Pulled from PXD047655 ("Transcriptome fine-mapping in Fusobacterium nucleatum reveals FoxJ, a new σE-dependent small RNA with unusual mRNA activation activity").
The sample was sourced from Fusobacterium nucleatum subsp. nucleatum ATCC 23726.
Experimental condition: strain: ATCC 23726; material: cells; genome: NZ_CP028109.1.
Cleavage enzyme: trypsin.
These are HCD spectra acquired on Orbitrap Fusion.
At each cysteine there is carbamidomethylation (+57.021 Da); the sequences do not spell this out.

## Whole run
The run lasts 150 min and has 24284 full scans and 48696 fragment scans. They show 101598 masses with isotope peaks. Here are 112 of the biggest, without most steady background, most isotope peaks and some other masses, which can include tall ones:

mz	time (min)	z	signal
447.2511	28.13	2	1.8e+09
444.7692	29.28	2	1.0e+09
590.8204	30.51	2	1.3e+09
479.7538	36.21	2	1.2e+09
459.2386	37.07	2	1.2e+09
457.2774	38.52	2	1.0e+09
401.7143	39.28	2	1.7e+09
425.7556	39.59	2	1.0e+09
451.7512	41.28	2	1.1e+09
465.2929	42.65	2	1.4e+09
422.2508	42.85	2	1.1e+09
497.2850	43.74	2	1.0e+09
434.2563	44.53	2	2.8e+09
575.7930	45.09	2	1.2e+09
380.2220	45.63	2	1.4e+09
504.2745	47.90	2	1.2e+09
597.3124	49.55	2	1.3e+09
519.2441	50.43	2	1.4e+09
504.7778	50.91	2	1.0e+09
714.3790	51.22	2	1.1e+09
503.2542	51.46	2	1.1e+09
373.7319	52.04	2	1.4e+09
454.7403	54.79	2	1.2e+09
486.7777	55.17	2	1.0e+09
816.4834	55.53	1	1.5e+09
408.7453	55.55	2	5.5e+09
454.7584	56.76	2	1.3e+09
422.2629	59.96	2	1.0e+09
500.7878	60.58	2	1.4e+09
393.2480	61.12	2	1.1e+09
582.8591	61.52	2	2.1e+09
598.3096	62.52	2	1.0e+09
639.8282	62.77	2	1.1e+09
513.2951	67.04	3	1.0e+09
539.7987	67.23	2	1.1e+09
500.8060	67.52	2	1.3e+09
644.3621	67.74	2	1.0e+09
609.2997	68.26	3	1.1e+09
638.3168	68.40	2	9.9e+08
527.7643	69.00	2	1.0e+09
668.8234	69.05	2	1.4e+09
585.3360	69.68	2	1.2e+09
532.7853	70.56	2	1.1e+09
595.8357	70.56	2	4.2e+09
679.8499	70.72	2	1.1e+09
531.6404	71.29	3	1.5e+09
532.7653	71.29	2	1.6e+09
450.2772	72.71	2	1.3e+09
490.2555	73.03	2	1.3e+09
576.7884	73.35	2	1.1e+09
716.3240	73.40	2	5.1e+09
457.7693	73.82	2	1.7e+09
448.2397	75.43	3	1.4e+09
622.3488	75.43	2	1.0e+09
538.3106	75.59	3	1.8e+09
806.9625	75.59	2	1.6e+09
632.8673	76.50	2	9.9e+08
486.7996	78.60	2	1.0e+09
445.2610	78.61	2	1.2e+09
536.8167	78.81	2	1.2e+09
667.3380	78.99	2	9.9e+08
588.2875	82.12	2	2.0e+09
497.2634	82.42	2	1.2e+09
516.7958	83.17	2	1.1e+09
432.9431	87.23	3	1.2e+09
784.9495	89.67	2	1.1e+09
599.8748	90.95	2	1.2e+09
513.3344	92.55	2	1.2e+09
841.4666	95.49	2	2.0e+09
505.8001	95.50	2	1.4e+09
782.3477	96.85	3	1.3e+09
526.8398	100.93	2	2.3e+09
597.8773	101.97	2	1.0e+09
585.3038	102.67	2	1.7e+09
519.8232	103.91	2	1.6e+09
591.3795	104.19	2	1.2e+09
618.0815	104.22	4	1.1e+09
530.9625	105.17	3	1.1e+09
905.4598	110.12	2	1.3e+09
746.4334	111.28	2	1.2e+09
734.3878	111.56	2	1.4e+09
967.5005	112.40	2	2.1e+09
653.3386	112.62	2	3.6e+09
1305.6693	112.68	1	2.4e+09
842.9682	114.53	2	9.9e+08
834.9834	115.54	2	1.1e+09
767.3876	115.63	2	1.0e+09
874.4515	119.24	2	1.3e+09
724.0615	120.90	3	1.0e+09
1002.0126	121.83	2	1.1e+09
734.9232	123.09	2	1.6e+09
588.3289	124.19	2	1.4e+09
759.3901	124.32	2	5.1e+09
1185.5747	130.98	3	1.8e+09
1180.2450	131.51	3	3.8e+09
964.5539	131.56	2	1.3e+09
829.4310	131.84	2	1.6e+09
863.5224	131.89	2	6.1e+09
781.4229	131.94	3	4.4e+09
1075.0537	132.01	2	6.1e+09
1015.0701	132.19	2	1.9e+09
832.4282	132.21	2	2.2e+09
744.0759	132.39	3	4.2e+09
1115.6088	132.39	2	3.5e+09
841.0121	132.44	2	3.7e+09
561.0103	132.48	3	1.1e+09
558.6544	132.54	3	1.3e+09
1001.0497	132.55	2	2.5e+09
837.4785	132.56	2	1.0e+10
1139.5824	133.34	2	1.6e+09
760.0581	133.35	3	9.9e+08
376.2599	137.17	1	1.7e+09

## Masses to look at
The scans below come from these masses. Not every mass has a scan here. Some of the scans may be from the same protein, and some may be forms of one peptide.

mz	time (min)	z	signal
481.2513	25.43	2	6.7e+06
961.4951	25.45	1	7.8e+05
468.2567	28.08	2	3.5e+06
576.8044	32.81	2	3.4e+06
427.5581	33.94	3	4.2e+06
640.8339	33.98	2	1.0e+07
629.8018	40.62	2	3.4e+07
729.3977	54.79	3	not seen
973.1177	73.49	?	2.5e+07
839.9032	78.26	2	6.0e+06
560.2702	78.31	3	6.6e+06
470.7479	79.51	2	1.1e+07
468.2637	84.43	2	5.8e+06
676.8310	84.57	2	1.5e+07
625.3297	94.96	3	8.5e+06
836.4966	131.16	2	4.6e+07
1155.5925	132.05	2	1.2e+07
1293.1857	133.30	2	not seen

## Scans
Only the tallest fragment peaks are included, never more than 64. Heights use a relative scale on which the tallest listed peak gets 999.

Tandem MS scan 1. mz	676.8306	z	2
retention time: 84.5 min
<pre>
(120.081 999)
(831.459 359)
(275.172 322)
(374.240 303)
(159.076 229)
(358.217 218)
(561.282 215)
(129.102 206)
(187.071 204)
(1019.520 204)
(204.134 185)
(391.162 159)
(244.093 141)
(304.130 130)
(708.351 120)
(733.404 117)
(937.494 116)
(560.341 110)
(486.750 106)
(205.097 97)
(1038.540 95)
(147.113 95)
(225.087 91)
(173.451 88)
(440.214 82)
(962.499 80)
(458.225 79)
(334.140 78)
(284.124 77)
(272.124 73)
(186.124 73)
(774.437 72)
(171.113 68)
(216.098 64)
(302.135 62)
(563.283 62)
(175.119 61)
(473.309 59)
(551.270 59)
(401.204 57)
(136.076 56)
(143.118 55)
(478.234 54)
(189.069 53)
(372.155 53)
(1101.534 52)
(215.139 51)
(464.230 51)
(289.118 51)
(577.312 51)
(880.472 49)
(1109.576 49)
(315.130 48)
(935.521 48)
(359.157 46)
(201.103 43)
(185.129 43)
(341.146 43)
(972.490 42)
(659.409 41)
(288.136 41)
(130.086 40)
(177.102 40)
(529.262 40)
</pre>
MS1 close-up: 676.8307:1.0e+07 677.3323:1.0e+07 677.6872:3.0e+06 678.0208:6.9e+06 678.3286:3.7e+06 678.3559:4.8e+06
Top hit: DAFGMGVDSVVAGK (98%)
Protein: VacJ-like protein (HMPREF0397_2113, D5RFX8)
Marked peaks:
<pre>
(120.081 999) "Imm-F"
(831.459 359) "y9"
(275.172 322) "y3"
(374.240 303) "y4"
(159.076 229) "a2"
(358.217 218) "?"
(561.282 215) "?"
(129.102 206) "y1-18"
(187.071 204) "b2"
(1019.520 204) "y11"
(204.134 185) "y2"
(391.162 159) "b4"
(244.093 141) "?"
(304.130 130) "?"
(708.351 120) "?"
(733.404 117) "?"
(937.494 116) "?"
(560.341 110) "y6"
(486.750 106) "?"
(205.097 97) "int FG"
(1038.540 95) "?"
(147.113 95) "y1"
(225.087 91) "?"
(173.451 88) "?"
(440.214 82) "?"
(962.499 80) "y10"
(458.225 79) "?"
(334.140 78) "b3"
(284.124 77) "int VDS-18"
(272.124 73) "int GVD"
(186.124 73) "y2-18"
(774.437 72) "y8"
(171.113 68) "int VA"
(216.098 64) "?"
(302.135 62) "int VDS"
(563.283 62) "?"
(175.119 61) "?"
(473.309 59) "y5"
(551.270 59) "?"
(401.204 57) "int VDSV"
(136.076 56) "?"
(143.118 55) "int VA-28"
(478.234 54) "?"
(189.069 53) "int GM"
(372.155 53) "?"
(1101.534 52) "?"
(215.139 51) "?"
(464.230 51) "?"
(289.118 51) "?"
(577.312 51) "?"
(880.472 49) "?"
(1109.576 49) "?"
(315.130 48) "?"
(935.521 48) "?"
(359.157 46) "int GVDS"
(201.103 43) "?"
(185.129 43) "?"
(341.146 43) "?"
(972.490 42) "?"
(659.409 41) "?"
(288.136 41) "int MGV"
(130.086 40) "y1-17"
(177.102 40) "int FG-28"
(529.262 40) "?"
</pre>

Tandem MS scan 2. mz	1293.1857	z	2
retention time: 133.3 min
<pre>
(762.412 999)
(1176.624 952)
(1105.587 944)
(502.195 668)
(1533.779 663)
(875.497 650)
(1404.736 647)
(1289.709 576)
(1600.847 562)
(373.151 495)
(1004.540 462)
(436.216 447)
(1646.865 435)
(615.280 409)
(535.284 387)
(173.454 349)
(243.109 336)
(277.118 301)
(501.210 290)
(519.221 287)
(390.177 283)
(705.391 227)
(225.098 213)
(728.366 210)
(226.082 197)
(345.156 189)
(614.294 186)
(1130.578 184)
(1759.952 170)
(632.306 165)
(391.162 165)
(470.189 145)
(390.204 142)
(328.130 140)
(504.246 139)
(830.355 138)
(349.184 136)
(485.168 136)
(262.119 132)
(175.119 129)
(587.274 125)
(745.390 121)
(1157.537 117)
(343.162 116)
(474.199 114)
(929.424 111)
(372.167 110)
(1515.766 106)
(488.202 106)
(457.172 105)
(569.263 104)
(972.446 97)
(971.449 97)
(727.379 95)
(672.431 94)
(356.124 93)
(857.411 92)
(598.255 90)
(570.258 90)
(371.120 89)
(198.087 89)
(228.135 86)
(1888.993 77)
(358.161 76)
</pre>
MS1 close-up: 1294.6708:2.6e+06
Top hit: IEIEEIEKAVNITKEMHLSAMR picked at isotope +1 (50%); or LGEMKPSLTGNGELIIDNSKEAIR (10%)
Different peptides fit this precursor.
Protein: Xaa-Pro aminopeptidase (pepP, D5REJ1), if the peptide is right
Marked peaks, assuming the first:
<pre>
(762.412 999) "?"
(1176.624 952) "?"
(1105.587 944) "?"
(502.195 668) "?"
(1533.779 663) "?"
(875.497 650) "?"
(1404.736 647) "?"
(1289.709 576) "?"
(1600.847 562) "y14"
(373.151 495) "?"
(1004.540 462) "b17(2+)"
(436.216 447) "?"
(1646.865 435) "?"
(615.280 409) "?"
(535.284 387) "?"
(173.454 349) "?"
(243.109 336) "?"
(277.118 301) "?"
(501.210 290) "?"
(519.221 287) "?"
(390.177 283) "?"
(705.391 227) "?"
(225.098 213) "?"
(728.366 210) "?"
(226.082 197) "?"
(345.156 189) "?"
(614.294 186) "b5"
(1130.578 184) "?"
(1759.952 170) "?"
(632.306 165) "?"
(391.162 165) "?"
(470.189 145) "?"
(390.204 142) "?"
(328.130 140) "?"
(504.246 139) "?"
(830.355 138) "?"
(349.184 136) "?"
(485.168 136) "?"
(262.119 132) "?"
(175.119 129) "y1"
(587.274 125) "?"
(745.390 121) "?"
(1157.537 117) "?"
(343.162 116) "?"
(474.199 114) "?"
(929.424 111) "?"
(372.167 110) "?"
(1515.766 106) "?"
(488.202 106) "?"
(457.172 105) "?"
(569.263 104) "?"
(972.446 97) "?"
(971.449 97) "?"
(727.379 95) "b6"
(672.431 94) "?"
(356.124 93) "?"
(857.411 92) "?"
(598.255 90) "?"
(570.258 90) "?"
(371.120 89) "?"
(198.087 89) "?"
(228.135 86) "?"
(1888.993 77) "?"
(358.161 76) "?"
</pre>

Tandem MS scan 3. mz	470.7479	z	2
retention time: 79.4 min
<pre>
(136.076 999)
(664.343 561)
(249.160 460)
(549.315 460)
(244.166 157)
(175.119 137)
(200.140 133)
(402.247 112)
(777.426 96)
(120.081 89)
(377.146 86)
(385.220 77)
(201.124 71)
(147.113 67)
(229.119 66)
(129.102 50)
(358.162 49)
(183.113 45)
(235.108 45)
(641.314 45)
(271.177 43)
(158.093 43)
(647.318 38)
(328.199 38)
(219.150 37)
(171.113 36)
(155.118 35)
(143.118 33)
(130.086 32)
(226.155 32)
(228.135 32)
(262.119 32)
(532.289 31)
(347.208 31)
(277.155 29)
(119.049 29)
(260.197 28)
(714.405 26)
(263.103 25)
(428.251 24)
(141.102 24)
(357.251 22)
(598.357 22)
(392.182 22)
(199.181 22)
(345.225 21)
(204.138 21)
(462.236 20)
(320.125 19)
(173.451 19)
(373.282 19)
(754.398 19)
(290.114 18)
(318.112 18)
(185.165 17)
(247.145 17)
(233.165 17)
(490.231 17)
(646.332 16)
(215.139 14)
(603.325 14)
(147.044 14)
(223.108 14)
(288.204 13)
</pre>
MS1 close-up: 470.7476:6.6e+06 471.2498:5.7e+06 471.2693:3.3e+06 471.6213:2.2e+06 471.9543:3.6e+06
Top hit: YIDFGGIR (99%)
Protein: Xaa-Pro aminopeptidase (pepP, D5REJ1)
Marked peaks:
<pre>
(136.076 999) "Imm-Y"
(664.343 561) "y6"
(249.160 460) "a2"
(549.315 460) "y5"
(244.166 157) "?"
(175.119 137) "y1"
(200.140 133) "?"
(402.247 112) "y4"
(777.426 96) "y7"
(120.081 89) "Imm-F"
(377.146 86) "int DFGG"
(385.220 77) "y4-17"
(201.124 71) "int ID-28"
(147.113 67) "?"
(229.119 66) "int ID"
(129.102 50) "?"
(358.162 49) "?"
(183.113 45) "?"
(235.108 45) "int DF-28"
(641.314 45) "?"
(271.177 43) "y2-17"
(158.093 43) "y1-17"
(647.318 38) "y6-17"
(328.199 38) "y3-17"
(219.150 37) "?"
(171.113 36) "int GI"
(155.118 35) "?"
(143.118 33) "int GI-28"
(130.086 32) "?"
(226.155 32) "?"
(228.135 32) "int GGI"
(262.119 32) "int FGG"
(532.289 31) "y5-17"
(347.208 31) "?"
(277.155 29) "b2"
(119.049 29) "?"
(260.197 28) "?"
(714.405 26) "?"
(263.103 25) "int DF"
(428.251 24) "?"
(141.102 24) "?"
(357.251 22) "?"
(598.357 22) "?"
(392.182 22) "b3"
(199.181 22) "?"
(345.225 21) "y3"
(204.138 21) "?"
(462.236 20) "prec-17(2+)"
(320.125 19) "int DFG"
(173.451 19) "?"
(373.282 19) "?"
(754.398 19) "?"
(290.114 18) "?"
(318.112 18) "?"
(185.165 17) "?"
(247.145 17) "?"
(233.165 17) "?"
(490.231 17) "?"
(646.332 16) "y6-18"
(215.139 14) "?"
(603.325 14) "?"
(147.044 14) "?"
(223.108 14) "?"
(288.204 13) "y2"
</pre>

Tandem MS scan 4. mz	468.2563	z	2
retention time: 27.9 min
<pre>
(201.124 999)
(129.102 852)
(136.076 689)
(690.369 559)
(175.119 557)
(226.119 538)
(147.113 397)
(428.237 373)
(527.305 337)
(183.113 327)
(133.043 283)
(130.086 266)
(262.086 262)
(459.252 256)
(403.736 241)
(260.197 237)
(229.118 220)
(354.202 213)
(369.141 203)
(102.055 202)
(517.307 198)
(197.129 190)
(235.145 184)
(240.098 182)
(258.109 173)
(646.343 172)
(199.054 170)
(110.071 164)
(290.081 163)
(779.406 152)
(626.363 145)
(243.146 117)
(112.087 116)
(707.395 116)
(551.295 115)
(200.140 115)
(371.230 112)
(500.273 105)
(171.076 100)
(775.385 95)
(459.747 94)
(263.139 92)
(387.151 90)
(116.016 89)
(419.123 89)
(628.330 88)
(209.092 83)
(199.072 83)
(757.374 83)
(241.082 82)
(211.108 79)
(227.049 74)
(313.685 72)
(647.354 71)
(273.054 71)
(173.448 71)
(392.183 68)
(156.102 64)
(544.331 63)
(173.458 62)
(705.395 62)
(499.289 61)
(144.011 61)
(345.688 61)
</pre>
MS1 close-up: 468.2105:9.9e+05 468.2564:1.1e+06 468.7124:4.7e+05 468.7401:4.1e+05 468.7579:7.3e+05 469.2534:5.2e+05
Top hit: EVYVNRR (90%)
Protein: Xaa-Pro aminopeptidase (pepP, D5REJ1)
Marked peaks:
<pre>
(201.124 999) "a2"
(129.102 852) "?"
(136.076 689) "Imm-Y"
(690.369 559) "y5-17"
(175.119 557) "y1"
(226.119 538) "?"
(147.113 397) "?"
(428.237 373) "y3-17"
(527.305 337) "y4-17"
(183.113 327) "?"
(133.043 283) "?"
(130.086 266) "?"
(262.086 262) "?"
(459.252 256) "prec-18(2+)"
(403.736 241) "y6(2+)"
(260.197 237) "?"
(229.118 220) "b2"
(354.202 213) "y5(2+)"
(369.141 203) "?"
(102.055 202) "a1"
(517.307 198) "?"
(197.129 190) "?"
(235.145 184) "int VY-28"
(240.098 182) "?"
(258.109 173) "?"
(646.343 172) "?"
(199.054 170) "?"
(110.071 164) "?"
(290.081 163) "?"
(779.406 152) "?"
(626.363 145) "?"
(243.146 117) "?"
(112.087 116) "Imm-R-17"
(707.395 116) "y5"
(551.295 115) "?"
(200.140 115) "?"
(371.230 112) "?"
(500.273 105) "?"
(171.076 100) "?"
(775.385 95) "?"
(459.747 94) "prec-17(2+)"
(263.139 92) "int VY"
(387.151 90) "?"
(116.016 89) "?"
(419.123 89) "?"
(628.330 88) "?"
(209.092 83) "?"
(199.072 83) "?"
(757.374 83) "?"
(241.082 82) "?"
(211.108 79) "b2-18"
(227.049 74) "?"
(313.685 72) "?"
(647.354 71) "?"
(273.054 71) "?"
(173.448 71) "?"
(392.183 68) "b3"
(156.102 64) "?"
(544.331 63) "y4"
(173.458 62) "?"
(705.395 62) "?"
(499.289 61) "?"
(144.011 61) "?"
(345.688 61) "y5-17(2+)"
</pre>

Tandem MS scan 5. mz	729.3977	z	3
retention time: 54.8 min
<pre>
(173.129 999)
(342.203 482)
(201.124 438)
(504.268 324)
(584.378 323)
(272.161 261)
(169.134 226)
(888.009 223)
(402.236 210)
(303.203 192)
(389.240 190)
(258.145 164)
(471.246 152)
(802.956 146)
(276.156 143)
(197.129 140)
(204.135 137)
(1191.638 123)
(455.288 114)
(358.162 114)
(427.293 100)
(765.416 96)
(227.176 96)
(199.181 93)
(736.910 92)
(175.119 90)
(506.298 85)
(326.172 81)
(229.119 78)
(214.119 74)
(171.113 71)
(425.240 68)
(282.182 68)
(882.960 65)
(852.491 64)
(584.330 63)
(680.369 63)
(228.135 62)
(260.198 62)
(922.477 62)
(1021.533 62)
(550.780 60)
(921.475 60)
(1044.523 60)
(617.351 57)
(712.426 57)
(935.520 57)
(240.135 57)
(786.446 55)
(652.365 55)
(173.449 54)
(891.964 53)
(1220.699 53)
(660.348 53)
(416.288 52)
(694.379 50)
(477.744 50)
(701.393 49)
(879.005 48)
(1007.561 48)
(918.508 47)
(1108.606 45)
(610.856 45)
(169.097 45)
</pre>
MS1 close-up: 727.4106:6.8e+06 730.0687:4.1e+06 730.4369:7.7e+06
Top hit: DILIQ[+0.9840]EDGISRILGDKFPR (25%)
Protein: Xaa-Pro aminopeptidase (pepP, D5REJ1), if the peptide is right
Marked peaks:
<pre>
(173.129 999) "?"
(342.203 482) "b3"
(201.124 438) "a2"
(504.268 324) "?"
(584.378 323) "?"
(272.161 261) "?"
(169.134 226) "?"
(888.009 223) "?"
(402.236 210) "?"
(303.203 192) "?"
(389.240 190) "?"
(258.145 164) "?"
(471.246 152) "?"
(802.956 146) "?"
(276.156 143) "?"
(197.129 140) "?"
(204.135 137) "?"
(1191.638 123) "?"
(455.288 114) "b4"
(358.162 114) "?"
(427.293 100) "a4"
(765.416 96) "?"
(227.176 96) "?"
(199.181 93) "?"
(736.910 92) "?"
(175.119 90) "y1"
(506.298 85) "?"
(326.172 81) "?"
(229.119 78) "b2"
(214.119 74) "?"
(171.113 71) "?"
(425.240 68) "?"
(282.182 68) "?"
(882.960 65) "?"
(852.491 64) "?"
(584.330 63) "b5"
(680.369 63) "?"
(228.135 62) "?"
(260.198 62) "?"
(922.477 62) "?"
(1021.533 62) "?"
(550.780 60) "?"
(921.475 60) "?"
(1044.523 60) "?"
(617.351 57) "?"
(712.426 57) "?"
(935.520 57) "?"
(240.135 57) "?"
(786.446 55) "?"
(652.365 55) "?"
(173.449 54) "?"
(891.964 53) "?"
(1220.699 53) "?"
(660.348 53) "?"
(416.288 52) "?"
(694.379 50) "?"
(477.744 50) "?"
(701.393 49) "?"
(879.005 48) "?"
(1007.561 48) "?"
(918.508 47) "?"
(1108.606 45) "?"
(610.856 45) "?"
(169.097 45) "?"
</pre>

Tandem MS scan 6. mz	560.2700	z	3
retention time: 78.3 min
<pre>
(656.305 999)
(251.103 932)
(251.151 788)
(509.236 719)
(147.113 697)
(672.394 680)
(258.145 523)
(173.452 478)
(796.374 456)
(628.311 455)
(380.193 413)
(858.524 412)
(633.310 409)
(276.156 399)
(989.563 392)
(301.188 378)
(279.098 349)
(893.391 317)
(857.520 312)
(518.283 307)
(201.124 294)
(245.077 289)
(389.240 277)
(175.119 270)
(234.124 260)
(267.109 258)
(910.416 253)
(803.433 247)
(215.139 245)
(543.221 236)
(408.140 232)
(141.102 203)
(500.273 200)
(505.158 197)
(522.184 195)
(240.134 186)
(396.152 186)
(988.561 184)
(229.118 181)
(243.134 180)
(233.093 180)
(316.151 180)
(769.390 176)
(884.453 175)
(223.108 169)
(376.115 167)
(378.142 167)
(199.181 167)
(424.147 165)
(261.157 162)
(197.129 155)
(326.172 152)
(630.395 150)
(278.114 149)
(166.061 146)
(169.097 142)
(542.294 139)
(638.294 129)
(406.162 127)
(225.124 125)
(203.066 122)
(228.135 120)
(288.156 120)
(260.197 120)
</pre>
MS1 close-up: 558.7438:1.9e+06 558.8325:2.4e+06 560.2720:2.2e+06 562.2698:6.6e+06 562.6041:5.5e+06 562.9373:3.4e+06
Top hit: LHEEFLNYDEIEK (99%)
Protein: Xaa-Pro aminopeptidase (pepP, D5REJ1)
Marked peaks:
<pre>
(656.305 999) "b5"
(251.103 932) "?"
(251.151 788) "b2"
(509.236 719) "b4"
(147.113 697) "y1"
(672.394 680) "?"
(258.145 523) "y2-18"
(173.452 478) "?"
(796.374 456) "y6"
(628.311 455) "a5"
(380.193 413) "b3"
(858.524 412) "?"
(633.310 409) "y5"
(276.156 399) "y2"
(989.563 392) "?"
(301.188 378) "?"
(279.098 349) "?"
(893.391 317) "y7-17"
(857.520 312) "?"
(518.283 307) "y4"
(201.124 294) "?"
(245.077 289) "?"
(389.240 277) "y3"
(175.119 270) "?"
(234.124 260) "?"
(267.109 258) "?"
(910.416 253) "y7"
(803.433 247) "?"
(215.139 245) "?"
(543.221 236) "int HEEF"
(408.140 232) "int YDE"
(141.102 203) "?"
(500.273 200) "y4-18"
(505.158 197) "?"
(522.184 195) "int NYDE"
(240.134 186) "?"
(396.152 186) "int HEE"
(988.561 184) "?"
(229.118 181) "?"
(243.134 180) "?"
(233.093 180) "?"
(316.151 180) "?"
(769.390 176) "b6"
(884.453 175) "?"
(223.108 169) "?"
(376.115 167) "?"
(378.142 167) "int HEE-18"
(199.181 167) "?"
(424.147 165) "?"
(261.157 162) "?"
(197.129 155) "?"
(326.172 152) "?"
(630.395 150) "?"
(278.114 149) "?"
(166.061 146) "?"
(169.097 142) "?"
(542.294 139) "?"
(638.294 129) "b5-18"
(406.162 127) "int EEF"
(225.124 125) "?"
(203.066 122) "?"
(228.135 120) "?"
(288.156 120) "?"
(260.197 120) "?"
</pre>

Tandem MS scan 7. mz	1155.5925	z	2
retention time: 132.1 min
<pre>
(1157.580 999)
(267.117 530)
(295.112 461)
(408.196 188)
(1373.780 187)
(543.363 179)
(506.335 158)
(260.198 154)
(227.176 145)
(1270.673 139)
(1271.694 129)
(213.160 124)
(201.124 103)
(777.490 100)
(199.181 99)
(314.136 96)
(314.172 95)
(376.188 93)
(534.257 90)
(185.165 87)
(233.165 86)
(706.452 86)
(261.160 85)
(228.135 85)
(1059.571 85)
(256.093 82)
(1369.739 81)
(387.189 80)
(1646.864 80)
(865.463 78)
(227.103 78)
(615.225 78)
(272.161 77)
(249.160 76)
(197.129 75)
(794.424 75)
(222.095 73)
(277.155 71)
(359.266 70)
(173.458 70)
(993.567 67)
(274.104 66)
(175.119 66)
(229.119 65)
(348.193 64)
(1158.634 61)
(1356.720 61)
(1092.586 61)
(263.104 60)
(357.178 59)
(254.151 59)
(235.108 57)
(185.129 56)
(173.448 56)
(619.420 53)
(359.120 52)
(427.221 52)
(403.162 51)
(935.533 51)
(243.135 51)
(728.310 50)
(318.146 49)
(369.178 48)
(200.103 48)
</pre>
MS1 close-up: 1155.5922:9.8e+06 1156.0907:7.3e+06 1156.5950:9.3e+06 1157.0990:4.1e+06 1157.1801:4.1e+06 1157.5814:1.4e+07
Top hit: MYLFDSALVNYTDASLFVLK (99%)
Protein: VacJ-like protein (HMPREF0397_2113, D5RFX8)
Marked peaks:
<pre>
(1157.580 999) "?"
(267.117 530) "a2"
(295.112 461) "b2"
(408.196 188) "b3"
(1373.780 187) "?"
(543.363 179) "?"
(506.335 158) "y4"
(260.198 154) "y2"
(227.176 145) "?"
(1270.673 139) "y11"
(1271.694 129) "?"
(213.160 124) "?"
(201.124 103) "?"
(777.490 100) "y7"
(199.181 99) "?"
(314.136 96) "?"
(314.172 95) "?"
(376.188 93) "int LFD"
(534.257 90) "?"
(185.165 87) "?"
(233.165 86) "?"
(706.452 86) "y6"
(261.160 85) "?"
(228.135 85) "?"
(1059.571 85) "?"
(256.093 82) "int DSA-18"
(1369.739 81) "y12"
(387.189 80) "int DSAL"
(1646.864 80) "?"
(865.463 78) "?"
(227.103 78) "?"
(615.225 78) "?"
(272.161 77) "int SAL"
(249.160 76) "?"
(197.129 75) "?"
(794.424 75) "?"
(222.095 73) "?"
(277.155 71) "?"
(359.266 70) "y3"
(173.458 70) "?"
(993.567 67) "y9"
(274.104 66) "int DSA"
(175.119 66) "?"
(229.119 65) "?"
(348.193 64) "int SLF"
(1158.634 61) "?"
(1356.720 61) "?"
(1092.586 61) "?"
(263.104 60) "?"
(357.178 59) "?"
(254.151 59) "int SAL-18"
(235.108 57) "?"
(185.129 56) "?"
(173.448 56) "?"
(619.420 53) "y5"
(359.120 52) "?"
(427.221 52) "?"
(403.162 51) "?"
(935.533 51) "?"
(243.135 51) "?"
(728.310 50) "?"
(318.146 49) "?"
(369.178 48) "?"
(200.103 48) "?"
</pre>

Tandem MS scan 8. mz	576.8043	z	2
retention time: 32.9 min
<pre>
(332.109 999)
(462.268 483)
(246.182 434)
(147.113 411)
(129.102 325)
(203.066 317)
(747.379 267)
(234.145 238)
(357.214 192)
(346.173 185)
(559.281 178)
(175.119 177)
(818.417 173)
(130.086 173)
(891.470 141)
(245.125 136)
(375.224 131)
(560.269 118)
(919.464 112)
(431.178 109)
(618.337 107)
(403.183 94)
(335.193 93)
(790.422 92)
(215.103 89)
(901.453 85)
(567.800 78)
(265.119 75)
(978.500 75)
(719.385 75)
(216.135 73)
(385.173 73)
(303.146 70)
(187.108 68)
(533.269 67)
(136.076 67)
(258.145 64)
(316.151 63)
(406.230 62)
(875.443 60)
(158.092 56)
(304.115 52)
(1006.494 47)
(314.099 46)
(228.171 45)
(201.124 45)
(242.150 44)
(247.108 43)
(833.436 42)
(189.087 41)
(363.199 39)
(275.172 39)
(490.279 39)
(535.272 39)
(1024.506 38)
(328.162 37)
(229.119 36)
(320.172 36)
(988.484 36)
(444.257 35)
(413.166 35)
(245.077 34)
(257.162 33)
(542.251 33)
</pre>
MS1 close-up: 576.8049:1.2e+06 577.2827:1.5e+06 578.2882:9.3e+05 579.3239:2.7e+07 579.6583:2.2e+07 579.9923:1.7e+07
Top hit: YRGIQEATSK (99%)
Protein: VacJ-like protein (HMPREF0397_2113, D5RFX8)
Marked peaks:
<pre>
(332.109 999) "?"
(462.268 483) "?"
(246.182 434) "?"
(147.113 411) "y1"
(129.102 325) "y1-18"
(203.066 317) "?"
(747.379 267) "b6"
(234.145 238) "y2"
(357.214 192) "?"
(346.173 185) "?"
(559.281 178) "?"
(175.119 177) "?"
(818.417 173) "b7"
(130.086 173) "y1-17"
(891.470 141) "a8"
(245.125 136) "?"
(375.224 131) "?"
(560.269 118) "?"
(919.464 112) "b8"
(431.178 109) "?"
(618.337 107) "b5"
(403.183 94) "?"
(335.193 93) "y3"
(790.422 92) "a7"
(215.103 89) "?"
(901.453 85) "b8-18"
(567.800 78) "prec-18(2+)"
(265.119 75) "?"
(978.500 75) "a9"
(719.385 75) "a6"
(216.135 73) "y2-18"
(385.173 73) "?"
(303.146 70) "b2-17"
(187.108 68) "?"
(533.269 67) "?"
(136.076 67) "Imm-Y"
(258.145 64) "?"
(316.151 63) "?"
(406.230 62) "y4"
(875.443 60) "?"
(158.092 56) "?"
(304.115 52) "?"
(1006.494 47) "b9"
(314.099 46) "?"
(228.171 45) "?"
(201.124 45) "?"
(242.150 44) "?"
(247.108 43) "?"
(833.436 42) "y8"
(189.087 41) "?"
(363.199 39) "?"
(275.172 39) "?"
(490.279 39) "b4"
(535.272 39) "y5"
(1024.506 38) "?"
(328.162 37) "?"
(229.119 36) "?"
(320.172 36) "b2"
(988.484 36) "b9-18"
(444.257 35) "?"
(413.166 35) "?"
(245.077 34) "?"
(257.162 33) "?"
(542.251 33) "?"
</pre>

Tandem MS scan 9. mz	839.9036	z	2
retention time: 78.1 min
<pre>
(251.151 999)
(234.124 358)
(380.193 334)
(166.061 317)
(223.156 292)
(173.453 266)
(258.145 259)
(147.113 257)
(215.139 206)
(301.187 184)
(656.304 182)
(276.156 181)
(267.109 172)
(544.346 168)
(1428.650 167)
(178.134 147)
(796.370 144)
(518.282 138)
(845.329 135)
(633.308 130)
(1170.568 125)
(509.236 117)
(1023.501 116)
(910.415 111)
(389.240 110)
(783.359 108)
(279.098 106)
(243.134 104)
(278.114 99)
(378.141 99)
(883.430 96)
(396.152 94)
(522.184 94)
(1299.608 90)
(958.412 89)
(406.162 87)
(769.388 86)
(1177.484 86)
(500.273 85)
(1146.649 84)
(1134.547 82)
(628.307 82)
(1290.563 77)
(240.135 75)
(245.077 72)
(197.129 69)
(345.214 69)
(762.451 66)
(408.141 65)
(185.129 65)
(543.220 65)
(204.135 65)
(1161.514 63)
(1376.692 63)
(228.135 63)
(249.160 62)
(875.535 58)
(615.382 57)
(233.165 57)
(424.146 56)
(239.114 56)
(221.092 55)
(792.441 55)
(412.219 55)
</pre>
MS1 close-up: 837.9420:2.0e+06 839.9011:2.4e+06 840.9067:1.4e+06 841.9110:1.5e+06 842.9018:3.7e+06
Same neutral mass as scan 6, at another charge and at about the same time. Recurring here: scan 6's b6, y1, y2, y3, y4, y5, y6 and y7.
Top hit: LHEEFLNYDEIEK (99%)
Protein: Xaa-Pro aminopeptidase (pepP, D5REJ1)
Marked peaks:
<pre>
(251.151 999) "b2"
(234.124 358) "?"
(380.193 334) "b3"
(166.061 317) "?"
(223.156 292) "a2"
(173.453 266) "?"
(258.145 259) "y2-18"
(147.113 257) "y1"
(215.139 206) "?"
(301.187 184) "?"
(656.304 182) "b5"
(276.156 181) "y2"
(267.109 172) "int HE"
(544.346 168) "?"
(1428.650 167) "y11"
(178.134 147) "?"
(796.370 144) "y6"
(518.282 138) "y4"
(845.329 135) "?"
(633.308 130) "y5"
(1170.568 125) "y9"
(509.236 117) "b4"
(1023.501 116) "y8"
(910.415 111) "y7"
(389.240 110) "y3"
(783.359 108) "y12(2+)"
(279.098 106) "int YD"
(243.134 104) "?"
(278.114 99) "int NY"
(378.141 99) "int HEE-18"
(883.430 96) "b7"
(396.152 94) "int HEE"
(522.184 94) "int NYDE"
(1299.608 90) "y10"
(958.412 89) "?"
(406.162 87) "int EEF"
(769.388 86) "b6"
(1177.484 86) "?"
(500.273 85) "y4-18"
(1146.649 84) "?"
(1134.547 82) "?"
(628.307 82) "a5"
(1290.563 77) "b10"
(240.135 75) "?"
(245.077 72) "int DE"
(197.129 69) "?"
(345.214 69) "?"
(762.451 66) "?"
(408.141 65) "int YDE"
(185.129 65) "?"
(543.220 65) "int HEEF"
(204.135 65) "?"
(1161.514 63) "b9"
(1376.692 63) "?"
(228.135 63) "int LN"
(249.160 62) "?"
(875.535 58) "?"
(615.382 57) "?"
(233.165 57) "?"
(424.146 56) "?"
(239.114 56) "int HE-28"
(221.092 55) "?"
(792.441 55) "?"
(412.219 55) "?"
</pre>
Likely interfering peptide: EIYGADGVIFAPATKK, charge 2, m/z 840.46; its peaks: 243.134 -> b2, 544.346 -> y5, 615.382 -> y6, 762.451 -> y7, 875.535 -> y8, 1146.649 -> y11

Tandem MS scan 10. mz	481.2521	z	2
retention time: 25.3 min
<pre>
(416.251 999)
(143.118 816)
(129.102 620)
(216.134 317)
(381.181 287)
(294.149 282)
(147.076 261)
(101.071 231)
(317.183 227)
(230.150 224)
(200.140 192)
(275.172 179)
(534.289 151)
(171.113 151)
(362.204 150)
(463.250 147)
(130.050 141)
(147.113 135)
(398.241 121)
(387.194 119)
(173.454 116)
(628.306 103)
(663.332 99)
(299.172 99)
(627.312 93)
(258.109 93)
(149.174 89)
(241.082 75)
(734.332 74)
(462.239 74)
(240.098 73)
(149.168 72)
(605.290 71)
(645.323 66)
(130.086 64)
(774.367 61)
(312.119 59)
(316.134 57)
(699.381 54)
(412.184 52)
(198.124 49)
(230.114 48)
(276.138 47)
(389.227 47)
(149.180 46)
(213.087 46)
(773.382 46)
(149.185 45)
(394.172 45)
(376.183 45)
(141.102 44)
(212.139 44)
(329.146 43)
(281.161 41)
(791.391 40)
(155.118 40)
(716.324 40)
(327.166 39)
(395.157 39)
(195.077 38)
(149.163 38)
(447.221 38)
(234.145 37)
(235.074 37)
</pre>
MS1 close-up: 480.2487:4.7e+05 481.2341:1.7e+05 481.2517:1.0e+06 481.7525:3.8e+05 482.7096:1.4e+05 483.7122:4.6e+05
Top hit: GIQEATSKQ (99%)
Protein: VacJ-like protein (HMPREF0397_2113, D5RFX8)
Marked peaks:
<pre>
(416.251 999) "?"
(143.118 816) "a2"
(129.102 620) "?"
(216.134 317) "?"
(381.181 287) "?"
(294.149 282) "?"
(147.076 261) "y1"
(101.071 231) "Imm-Q"
(317.183 227) "int TSK"
(230.150 224) "?"
(200.140 192) "?"
(275.172 179) "y2"
(534.289 151) "y5"
(171.113 151) "b2"
(362.204 150) "y3"
(463.250 147) "y4"
(130.050 141) "y1-17"
(147.113 135) "?"
(398.241 121) "?"
(387.194 119) "y7-18(2+)"
(173.454 116) "?"
(628.306 103) "?"
(663.332 99) "y6"
(299.172 99) "b3"
(627.312 93) "?"
(258.109 93) "?"
(149.174 89) "?"
(241.082 75) "?"
(734.332 74) "?"
(462.239 74) "?"
(240.098 73) "?"
(149.168 72) "?"
(605.290 71) "?"
(645.323 66) "y6-18"
(130.086 64) "?"
(774.367 61) "y7-17"
(312.119 59) "?"
(316.134 57) "?"
(699.381 54) "?"
(412.184 52) "?"
(198.124 49) "?"
(230.114 48) "?"
(276.138 47) "?"
(389.227 47) "?"
(149.180 46) "?"
(213.087 46) "?"
(773.382 46) "y7-18"
(149.185 45) "?"
(394.172 45) "?"
(376.183 45) "?"
(141.102 44) "?"
(212.139 44) "?"
(329.146 43) "int QEA"
(281.161 41) "b3-18"
(791.391 40) "y7"
(155.118 40) "?"
(716.324 40) "?"
(327.166 39) "?"
(395.157 39) "?"
(195.077 38) "?"
(149.163 38) "?"
(447.221 38) "?"
(234.145 37) "?"
(235.074 37) "?"
</pre>
Likely interfering peptide: NIEGTAGGDK, charge 2, m/z 481.23; its peaks: 147.113 -> y1, 376.183 -> y4, 447.221 -> y5, 605.290 -> y7, 734.332 -> y8

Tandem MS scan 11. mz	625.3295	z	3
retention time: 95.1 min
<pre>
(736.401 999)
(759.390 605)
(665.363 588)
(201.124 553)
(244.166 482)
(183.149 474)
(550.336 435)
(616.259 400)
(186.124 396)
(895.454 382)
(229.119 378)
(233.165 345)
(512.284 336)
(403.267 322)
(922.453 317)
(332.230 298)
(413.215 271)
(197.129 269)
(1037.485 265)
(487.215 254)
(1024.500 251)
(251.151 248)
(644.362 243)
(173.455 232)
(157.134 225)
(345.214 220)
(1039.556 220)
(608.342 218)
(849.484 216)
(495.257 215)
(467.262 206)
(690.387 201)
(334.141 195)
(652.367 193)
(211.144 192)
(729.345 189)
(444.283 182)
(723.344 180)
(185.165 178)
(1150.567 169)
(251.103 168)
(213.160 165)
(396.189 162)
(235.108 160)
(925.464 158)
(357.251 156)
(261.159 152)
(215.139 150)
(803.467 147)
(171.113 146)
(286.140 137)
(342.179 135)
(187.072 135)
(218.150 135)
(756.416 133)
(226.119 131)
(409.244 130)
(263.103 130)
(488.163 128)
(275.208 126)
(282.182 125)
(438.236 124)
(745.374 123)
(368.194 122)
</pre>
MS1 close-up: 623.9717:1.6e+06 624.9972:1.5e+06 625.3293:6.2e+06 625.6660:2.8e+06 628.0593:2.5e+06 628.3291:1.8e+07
Top hit: unassigned

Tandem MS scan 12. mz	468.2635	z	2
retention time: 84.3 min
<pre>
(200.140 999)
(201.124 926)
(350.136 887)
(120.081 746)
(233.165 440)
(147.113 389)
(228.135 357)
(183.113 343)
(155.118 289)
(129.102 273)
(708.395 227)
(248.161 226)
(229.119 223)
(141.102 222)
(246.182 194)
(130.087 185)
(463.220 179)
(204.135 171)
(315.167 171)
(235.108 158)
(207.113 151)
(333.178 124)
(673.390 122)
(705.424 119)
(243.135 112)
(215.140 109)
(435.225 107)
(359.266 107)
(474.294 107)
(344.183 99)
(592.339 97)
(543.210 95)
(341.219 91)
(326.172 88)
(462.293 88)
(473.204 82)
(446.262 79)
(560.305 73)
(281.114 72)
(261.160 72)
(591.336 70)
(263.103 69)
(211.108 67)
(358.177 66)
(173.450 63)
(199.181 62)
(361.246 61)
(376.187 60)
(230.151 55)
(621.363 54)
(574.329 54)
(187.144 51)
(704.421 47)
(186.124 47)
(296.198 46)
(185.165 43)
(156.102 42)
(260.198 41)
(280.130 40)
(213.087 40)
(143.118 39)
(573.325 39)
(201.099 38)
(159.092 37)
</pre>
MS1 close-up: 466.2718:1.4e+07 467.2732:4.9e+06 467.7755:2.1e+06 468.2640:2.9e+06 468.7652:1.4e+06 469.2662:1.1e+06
Top hit: NISFDLVK (99%)
Protein: Xaa-Pro aminopeptidase (pepP, D5REJ1)
Marked peaks:
<pre>
(200.140 999) "a2"
(201.124 926) "?"
(350.136 887) "int SFD"
(120.081 746) "Imm-F"
(233.165 440) "?"
(147.113 389) "y1"
(228.135 357) "b2"
(183.113 343) "?"
(155.118 289) "?"
(129.102 273) "y1-18"
(708.395 227) "y6"
(248.161 226) "?"
(229.119 223) "?"
(141.102 222) "?"
(246.182 194) "y2"
(130.087 185) "y1-17"
(463.220 179) "int ISFD"
(204.135 171) "?"
(315.167 171) "b3"
(235.108 158) "?"
(207.113 151) "?"
(333.178 124) "?"
(673.390 122) "?"
(705.424 119) "?"
(243.135 112) "?"
(215.140 109) "?"
(435.225 107) "?"
(359.266 107) "y3"
(474.294 107) "y4"
(344.183 99) "?"
(592.339 97) "?"
(543.210 95) "?"
(341.219 91) "?"
(326.172 88) "?"
(462.293 88) "?"
(473.204 82) "?"
(446.262 79) "?"
(560.305 73) "?"
(281.114 72) "?"
(261.160 72) "?"
(591.336 70) "?"
(263.103 69) "?"
(211.108 67) "b2-17"
(358.177 66) "?"
(173.450 63) "?"
(199.181 62) "?"
(361.246 61) "?"
(376.187 60) "int FDL"
(230.151 55) "?"
(621.363 54) "y5"
(574.329 54) "?"
(187.144 51) "?"
(704.421 47) "?"
(186.124 47) "?"
(296.198 46) "?"
(185.165 43) "?"
(156.102 42) "?"
(260.198 41) "?"
(280.130 40) "?"
(213.087 40) "?"
(143.118 39) "?"
(573.325 39) "?"
(201.099 38) "?"
(159.092 37) "?"
</pre>
Likely interfering peptide: DLIETLTK, charge 2, m/z 466.77; its peaks: 229.119 -> b2, 248.161 -> y2, 361.246 -> y3, 462.293 -> y4, 591.336 -> y5, 704.421 -> y6

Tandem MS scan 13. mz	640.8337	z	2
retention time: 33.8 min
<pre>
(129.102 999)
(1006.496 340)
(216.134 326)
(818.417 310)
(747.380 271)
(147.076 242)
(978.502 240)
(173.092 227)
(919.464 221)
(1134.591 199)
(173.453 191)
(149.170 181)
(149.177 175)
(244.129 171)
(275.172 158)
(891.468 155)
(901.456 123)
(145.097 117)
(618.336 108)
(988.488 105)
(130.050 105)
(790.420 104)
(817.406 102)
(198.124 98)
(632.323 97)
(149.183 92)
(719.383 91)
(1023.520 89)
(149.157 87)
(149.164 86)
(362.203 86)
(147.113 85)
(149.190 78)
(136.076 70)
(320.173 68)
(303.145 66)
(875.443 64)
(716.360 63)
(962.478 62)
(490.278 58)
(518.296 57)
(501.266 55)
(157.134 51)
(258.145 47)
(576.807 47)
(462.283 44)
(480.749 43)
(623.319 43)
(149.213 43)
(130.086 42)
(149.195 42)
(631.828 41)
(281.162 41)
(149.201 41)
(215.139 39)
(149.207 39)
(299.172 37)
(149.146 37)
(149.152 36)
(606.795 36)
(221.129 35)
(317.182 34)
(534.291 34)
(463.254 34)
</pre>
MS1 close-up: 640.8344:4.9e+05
Relative to scan 8, the neutral mass is about 128.06 Da heavier. The peaks in common include that scan's b2, b4, b5, b6, b7, b8 and b9. Moved by the same mass: that scan's y1 to 275.172 (y2 here), y2 to 362.203 (y3 here), y3 to 463.254 (y4 here), y4 to 534.291 (y5 here).
Top hit: YRGIQEATSKQ (99%)
Protein: VacJ-like protein (HMPREF0397_2113, D5RFX8)
Marked peaks:
<pre>
(129.102 999) "?"
(1006.496 340) "b9"
(216.134 326) "?"
(818.417 310) "b7"
(747.380 271) "b6"
(147.076 242) "y1"
(978.502 240) "a9"
(173.092 227) "?"
(919.464 221) "b8"
(1134.591 199) "b10"
(173.453 191) "?"
(149.170 181) "?"
(149.177 175) "?"
(244.129 171) "?"
(275.172 158) "y2"
(891.468 155) "a8"
(901.456 123) "b8-18"
(145.097 117) "?"
(618.336 108) "b5"
(988.488 105) "b9-18"
(130.050 105) "y1-17"
(790.420 104) "a7"
(817.406 102) "?"
(198.124 98) "?"
(632.323 97) "prec-17(2+)"
(149.183 92) "?"
(719.383 91) "a6"
(1023.520 89) "?"
(149.157 87) "?"
(149.164 86) "?"
(362.203 86) "y3"
(147.113 85) "?"
(149.190 78) "?"
(136.076 70) "Imm-Y"
(320.173 68) "b2"
(303.145 66) "b2-17"
(875.443 64) "?"
(716.360 63) "?"
(962.478 62) "?"
(490.278 58) "b4"
(518.296 57) "?"
(501.266 55) "?"
(157.134 51) "?"
(258.145 47) "y2-17"
(576.807 47) "?"
(462.283 44) "a4"
(480.749 43) "?"
(623.319 43) "?"
(149.213 43) "?"
(130.086 42) "?"
(149.195 42) "?"
(631.828 41) "prec-18(2+)"
(281.162 41) "?"
(149.201 41) "?"
(215.139 39) "?"
(149.207 39) "?"
(299.172 37) "int GIQ"
(149.146 37) "?"
(149.152 36) "?"
(606.795 36) "?"
(221.129 35) "?"
(317.182 34) "int TSK"
(534.291 34) "y5"
(463.254 34) "y4"
</pre>

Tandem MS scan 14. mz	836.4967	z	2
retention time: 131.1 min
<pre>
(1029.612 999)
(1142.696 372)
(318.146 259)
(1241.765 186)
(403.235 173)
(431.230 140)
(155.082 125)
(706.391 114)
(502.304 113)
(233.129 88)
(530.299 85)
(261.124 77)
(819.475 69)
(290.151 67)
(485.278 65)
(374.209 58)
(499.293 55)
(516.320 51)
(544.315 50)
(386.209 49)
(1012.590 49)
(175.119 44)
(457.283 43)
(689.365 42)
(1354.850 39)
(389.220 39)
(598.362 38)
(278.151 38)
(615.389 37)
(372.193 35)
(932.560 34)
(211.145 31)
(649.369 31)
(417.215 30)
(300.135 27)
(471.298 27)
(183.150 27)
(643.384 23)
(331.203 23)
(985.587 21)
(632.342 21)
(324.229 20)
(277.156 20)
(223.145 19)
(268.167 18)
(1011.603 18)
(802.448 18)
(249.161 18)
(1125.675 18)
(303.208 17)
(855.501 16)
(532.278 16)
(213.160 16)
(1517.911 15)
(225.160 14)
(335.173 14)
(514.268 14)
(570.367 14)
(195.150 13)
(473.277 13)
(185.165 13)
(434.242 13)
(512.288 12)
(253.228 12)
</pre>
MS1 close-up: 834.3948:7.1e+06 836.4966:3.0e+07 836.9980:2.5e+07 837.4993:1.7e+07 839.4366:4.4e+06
Top hit: GPYLVLPILGPTYLR (70%); or GPYIVLPILGPTYLR (25%)
The I/L forms fit the peaks equally well.
Protein: VacJ-like protein (HMPREF0397_2113, D5RFX8)
Marked peaks, assuming the first:
<pre>
(1029.612 999) "y9"
(1142.696 372) "y10"
(318.146 259) "b3"
(1241.765 186) "y11"
(403.235 173) "a4"
(431.230 140) "b4"
(155.082 125) "b2"
(706.391 114) "y6"
(502.304 113) "a5"
(233.129 88) "int PY-28"
(530.299 85) "b5"
(261.124 77) "int PY"
(819.475 69) "y7"
(290.151 67) "a3"
(485.278 65) "?"
(374.209 58) "int PYL"
(499.293 55) "?"
(516.320 51) "?"
(544.315 50) "?"
(386.209 49) "?"
(1012.590 49) "y9-17"
(175.119 44) "y1"
(457.283 43) "?"
(689.365 42) "y6-17"
(1354.850 39) "y12"
(389.220 39) "?"
(598.362 38) "?"
(278.151 38) "?"
(615.389 37) "a6"
(372.193 35) "?"
(932.560 34) "y8"
(211.145 31) "int LP"
(649.369 31) "y5"
(417.215 30) "?"
(300.135 27) "b3-18"
(471.298 27) "?"
(183.150 27) "int LP-28"
(643.384 23) "b6"
(331.203 23) "?"
(985.587 21) "?"
(632.342 21) "y5-17"
(324.229 20) "int LPI"
(277.156 20) "int YL"
(223.145 19) "?"
(268.167 18) "int LGP"
(1011.603 18) "y9-18"
(802.448 18) "y7-17"
(249.161 18) "int YL-28"
(1125.675 18) "y10-17"
(303.208 17) "?"
(855.501 16) "?"
(532.278 16) "?"
(213.160 16) "int LV"
(1517.911 15) "y13"
(225.160 14) "?"
(335.173 14) "?"
(514.268 14) "?"
(570.367 14) "?"
(195.150 13) "?"
(473.277 13) "int PYLV"
(185.165 13) "int LV-28"
(434.242 13) "y3-17"
(512.288 12) "b5-18"
(253.228 12) "?"
</pre>

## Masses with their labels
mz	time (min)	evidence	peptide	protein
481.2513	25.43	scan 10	GIQEATSKQ	VacJ-like protein (D5RFX8)
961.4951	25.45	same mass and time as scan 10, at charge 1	GIQEATSKQ	VacJ-like protein (D5RFX8)
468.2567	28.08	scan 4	EVYVNRR	pepP
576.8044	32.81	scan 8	YRGIQEATSK	VacJ-like protein (D5RFX8)
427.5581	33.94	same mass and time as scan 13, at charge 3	YRGIQEATSKQ	VacJ-like protein (D5RFX8)
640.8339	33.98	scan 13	YRGIQEATSKQ	VacJ-like protein (D5RFX8)
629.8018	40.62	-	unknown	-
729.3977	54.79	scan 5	DILIQ[+0.9840]EDGISRILGDKFPR (only a guess)	pepP, if the peptide is right
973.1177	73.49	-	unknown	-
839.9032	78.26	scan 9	LHEEFLNYDEIEK	pepP
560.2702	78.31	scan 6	LHEEFLNYDEIEK	pepP
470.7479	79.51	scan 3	YIDFGGIR	pepP
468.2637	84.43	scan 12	NISFDLVK	pepP
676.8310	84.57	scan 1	DAFGMGVDSVVAGK	VacJ-like protein (D5RFX8)
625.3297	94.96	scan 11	unknown	-
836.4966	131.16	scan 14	GPYLVLPILGPTYLR (I or L uncertain)	VacJ-like protein (D5RFX8)
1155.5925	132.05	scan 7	MYLFDSALVNYTDASLFVLK	VacJ-like protein (D5RFX8)
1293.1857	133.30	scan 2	IEIEEIEKAVNITKEMHLSAMR picked at isotope +1 (uncertain)	pepP, if the peptide is right

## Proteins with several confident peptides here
- Scans 1, 7, 8, 10, 13 and 14: 6 peptides of VacJ-like protein (HMPREF0397_2113, D5RFX8). These scans cover residues 165-193, 200-219 and 250-260 of its 260 residues.
- Scans 3, 4, 6, 9 and 12: 4 peptides of Xaa-Pro aminopeptidase (pepP, D5REJ1). These scans cover residues 5-11, 147-154 and 406-426 of its 462 residues. Scans 2 and 5 may belong here too.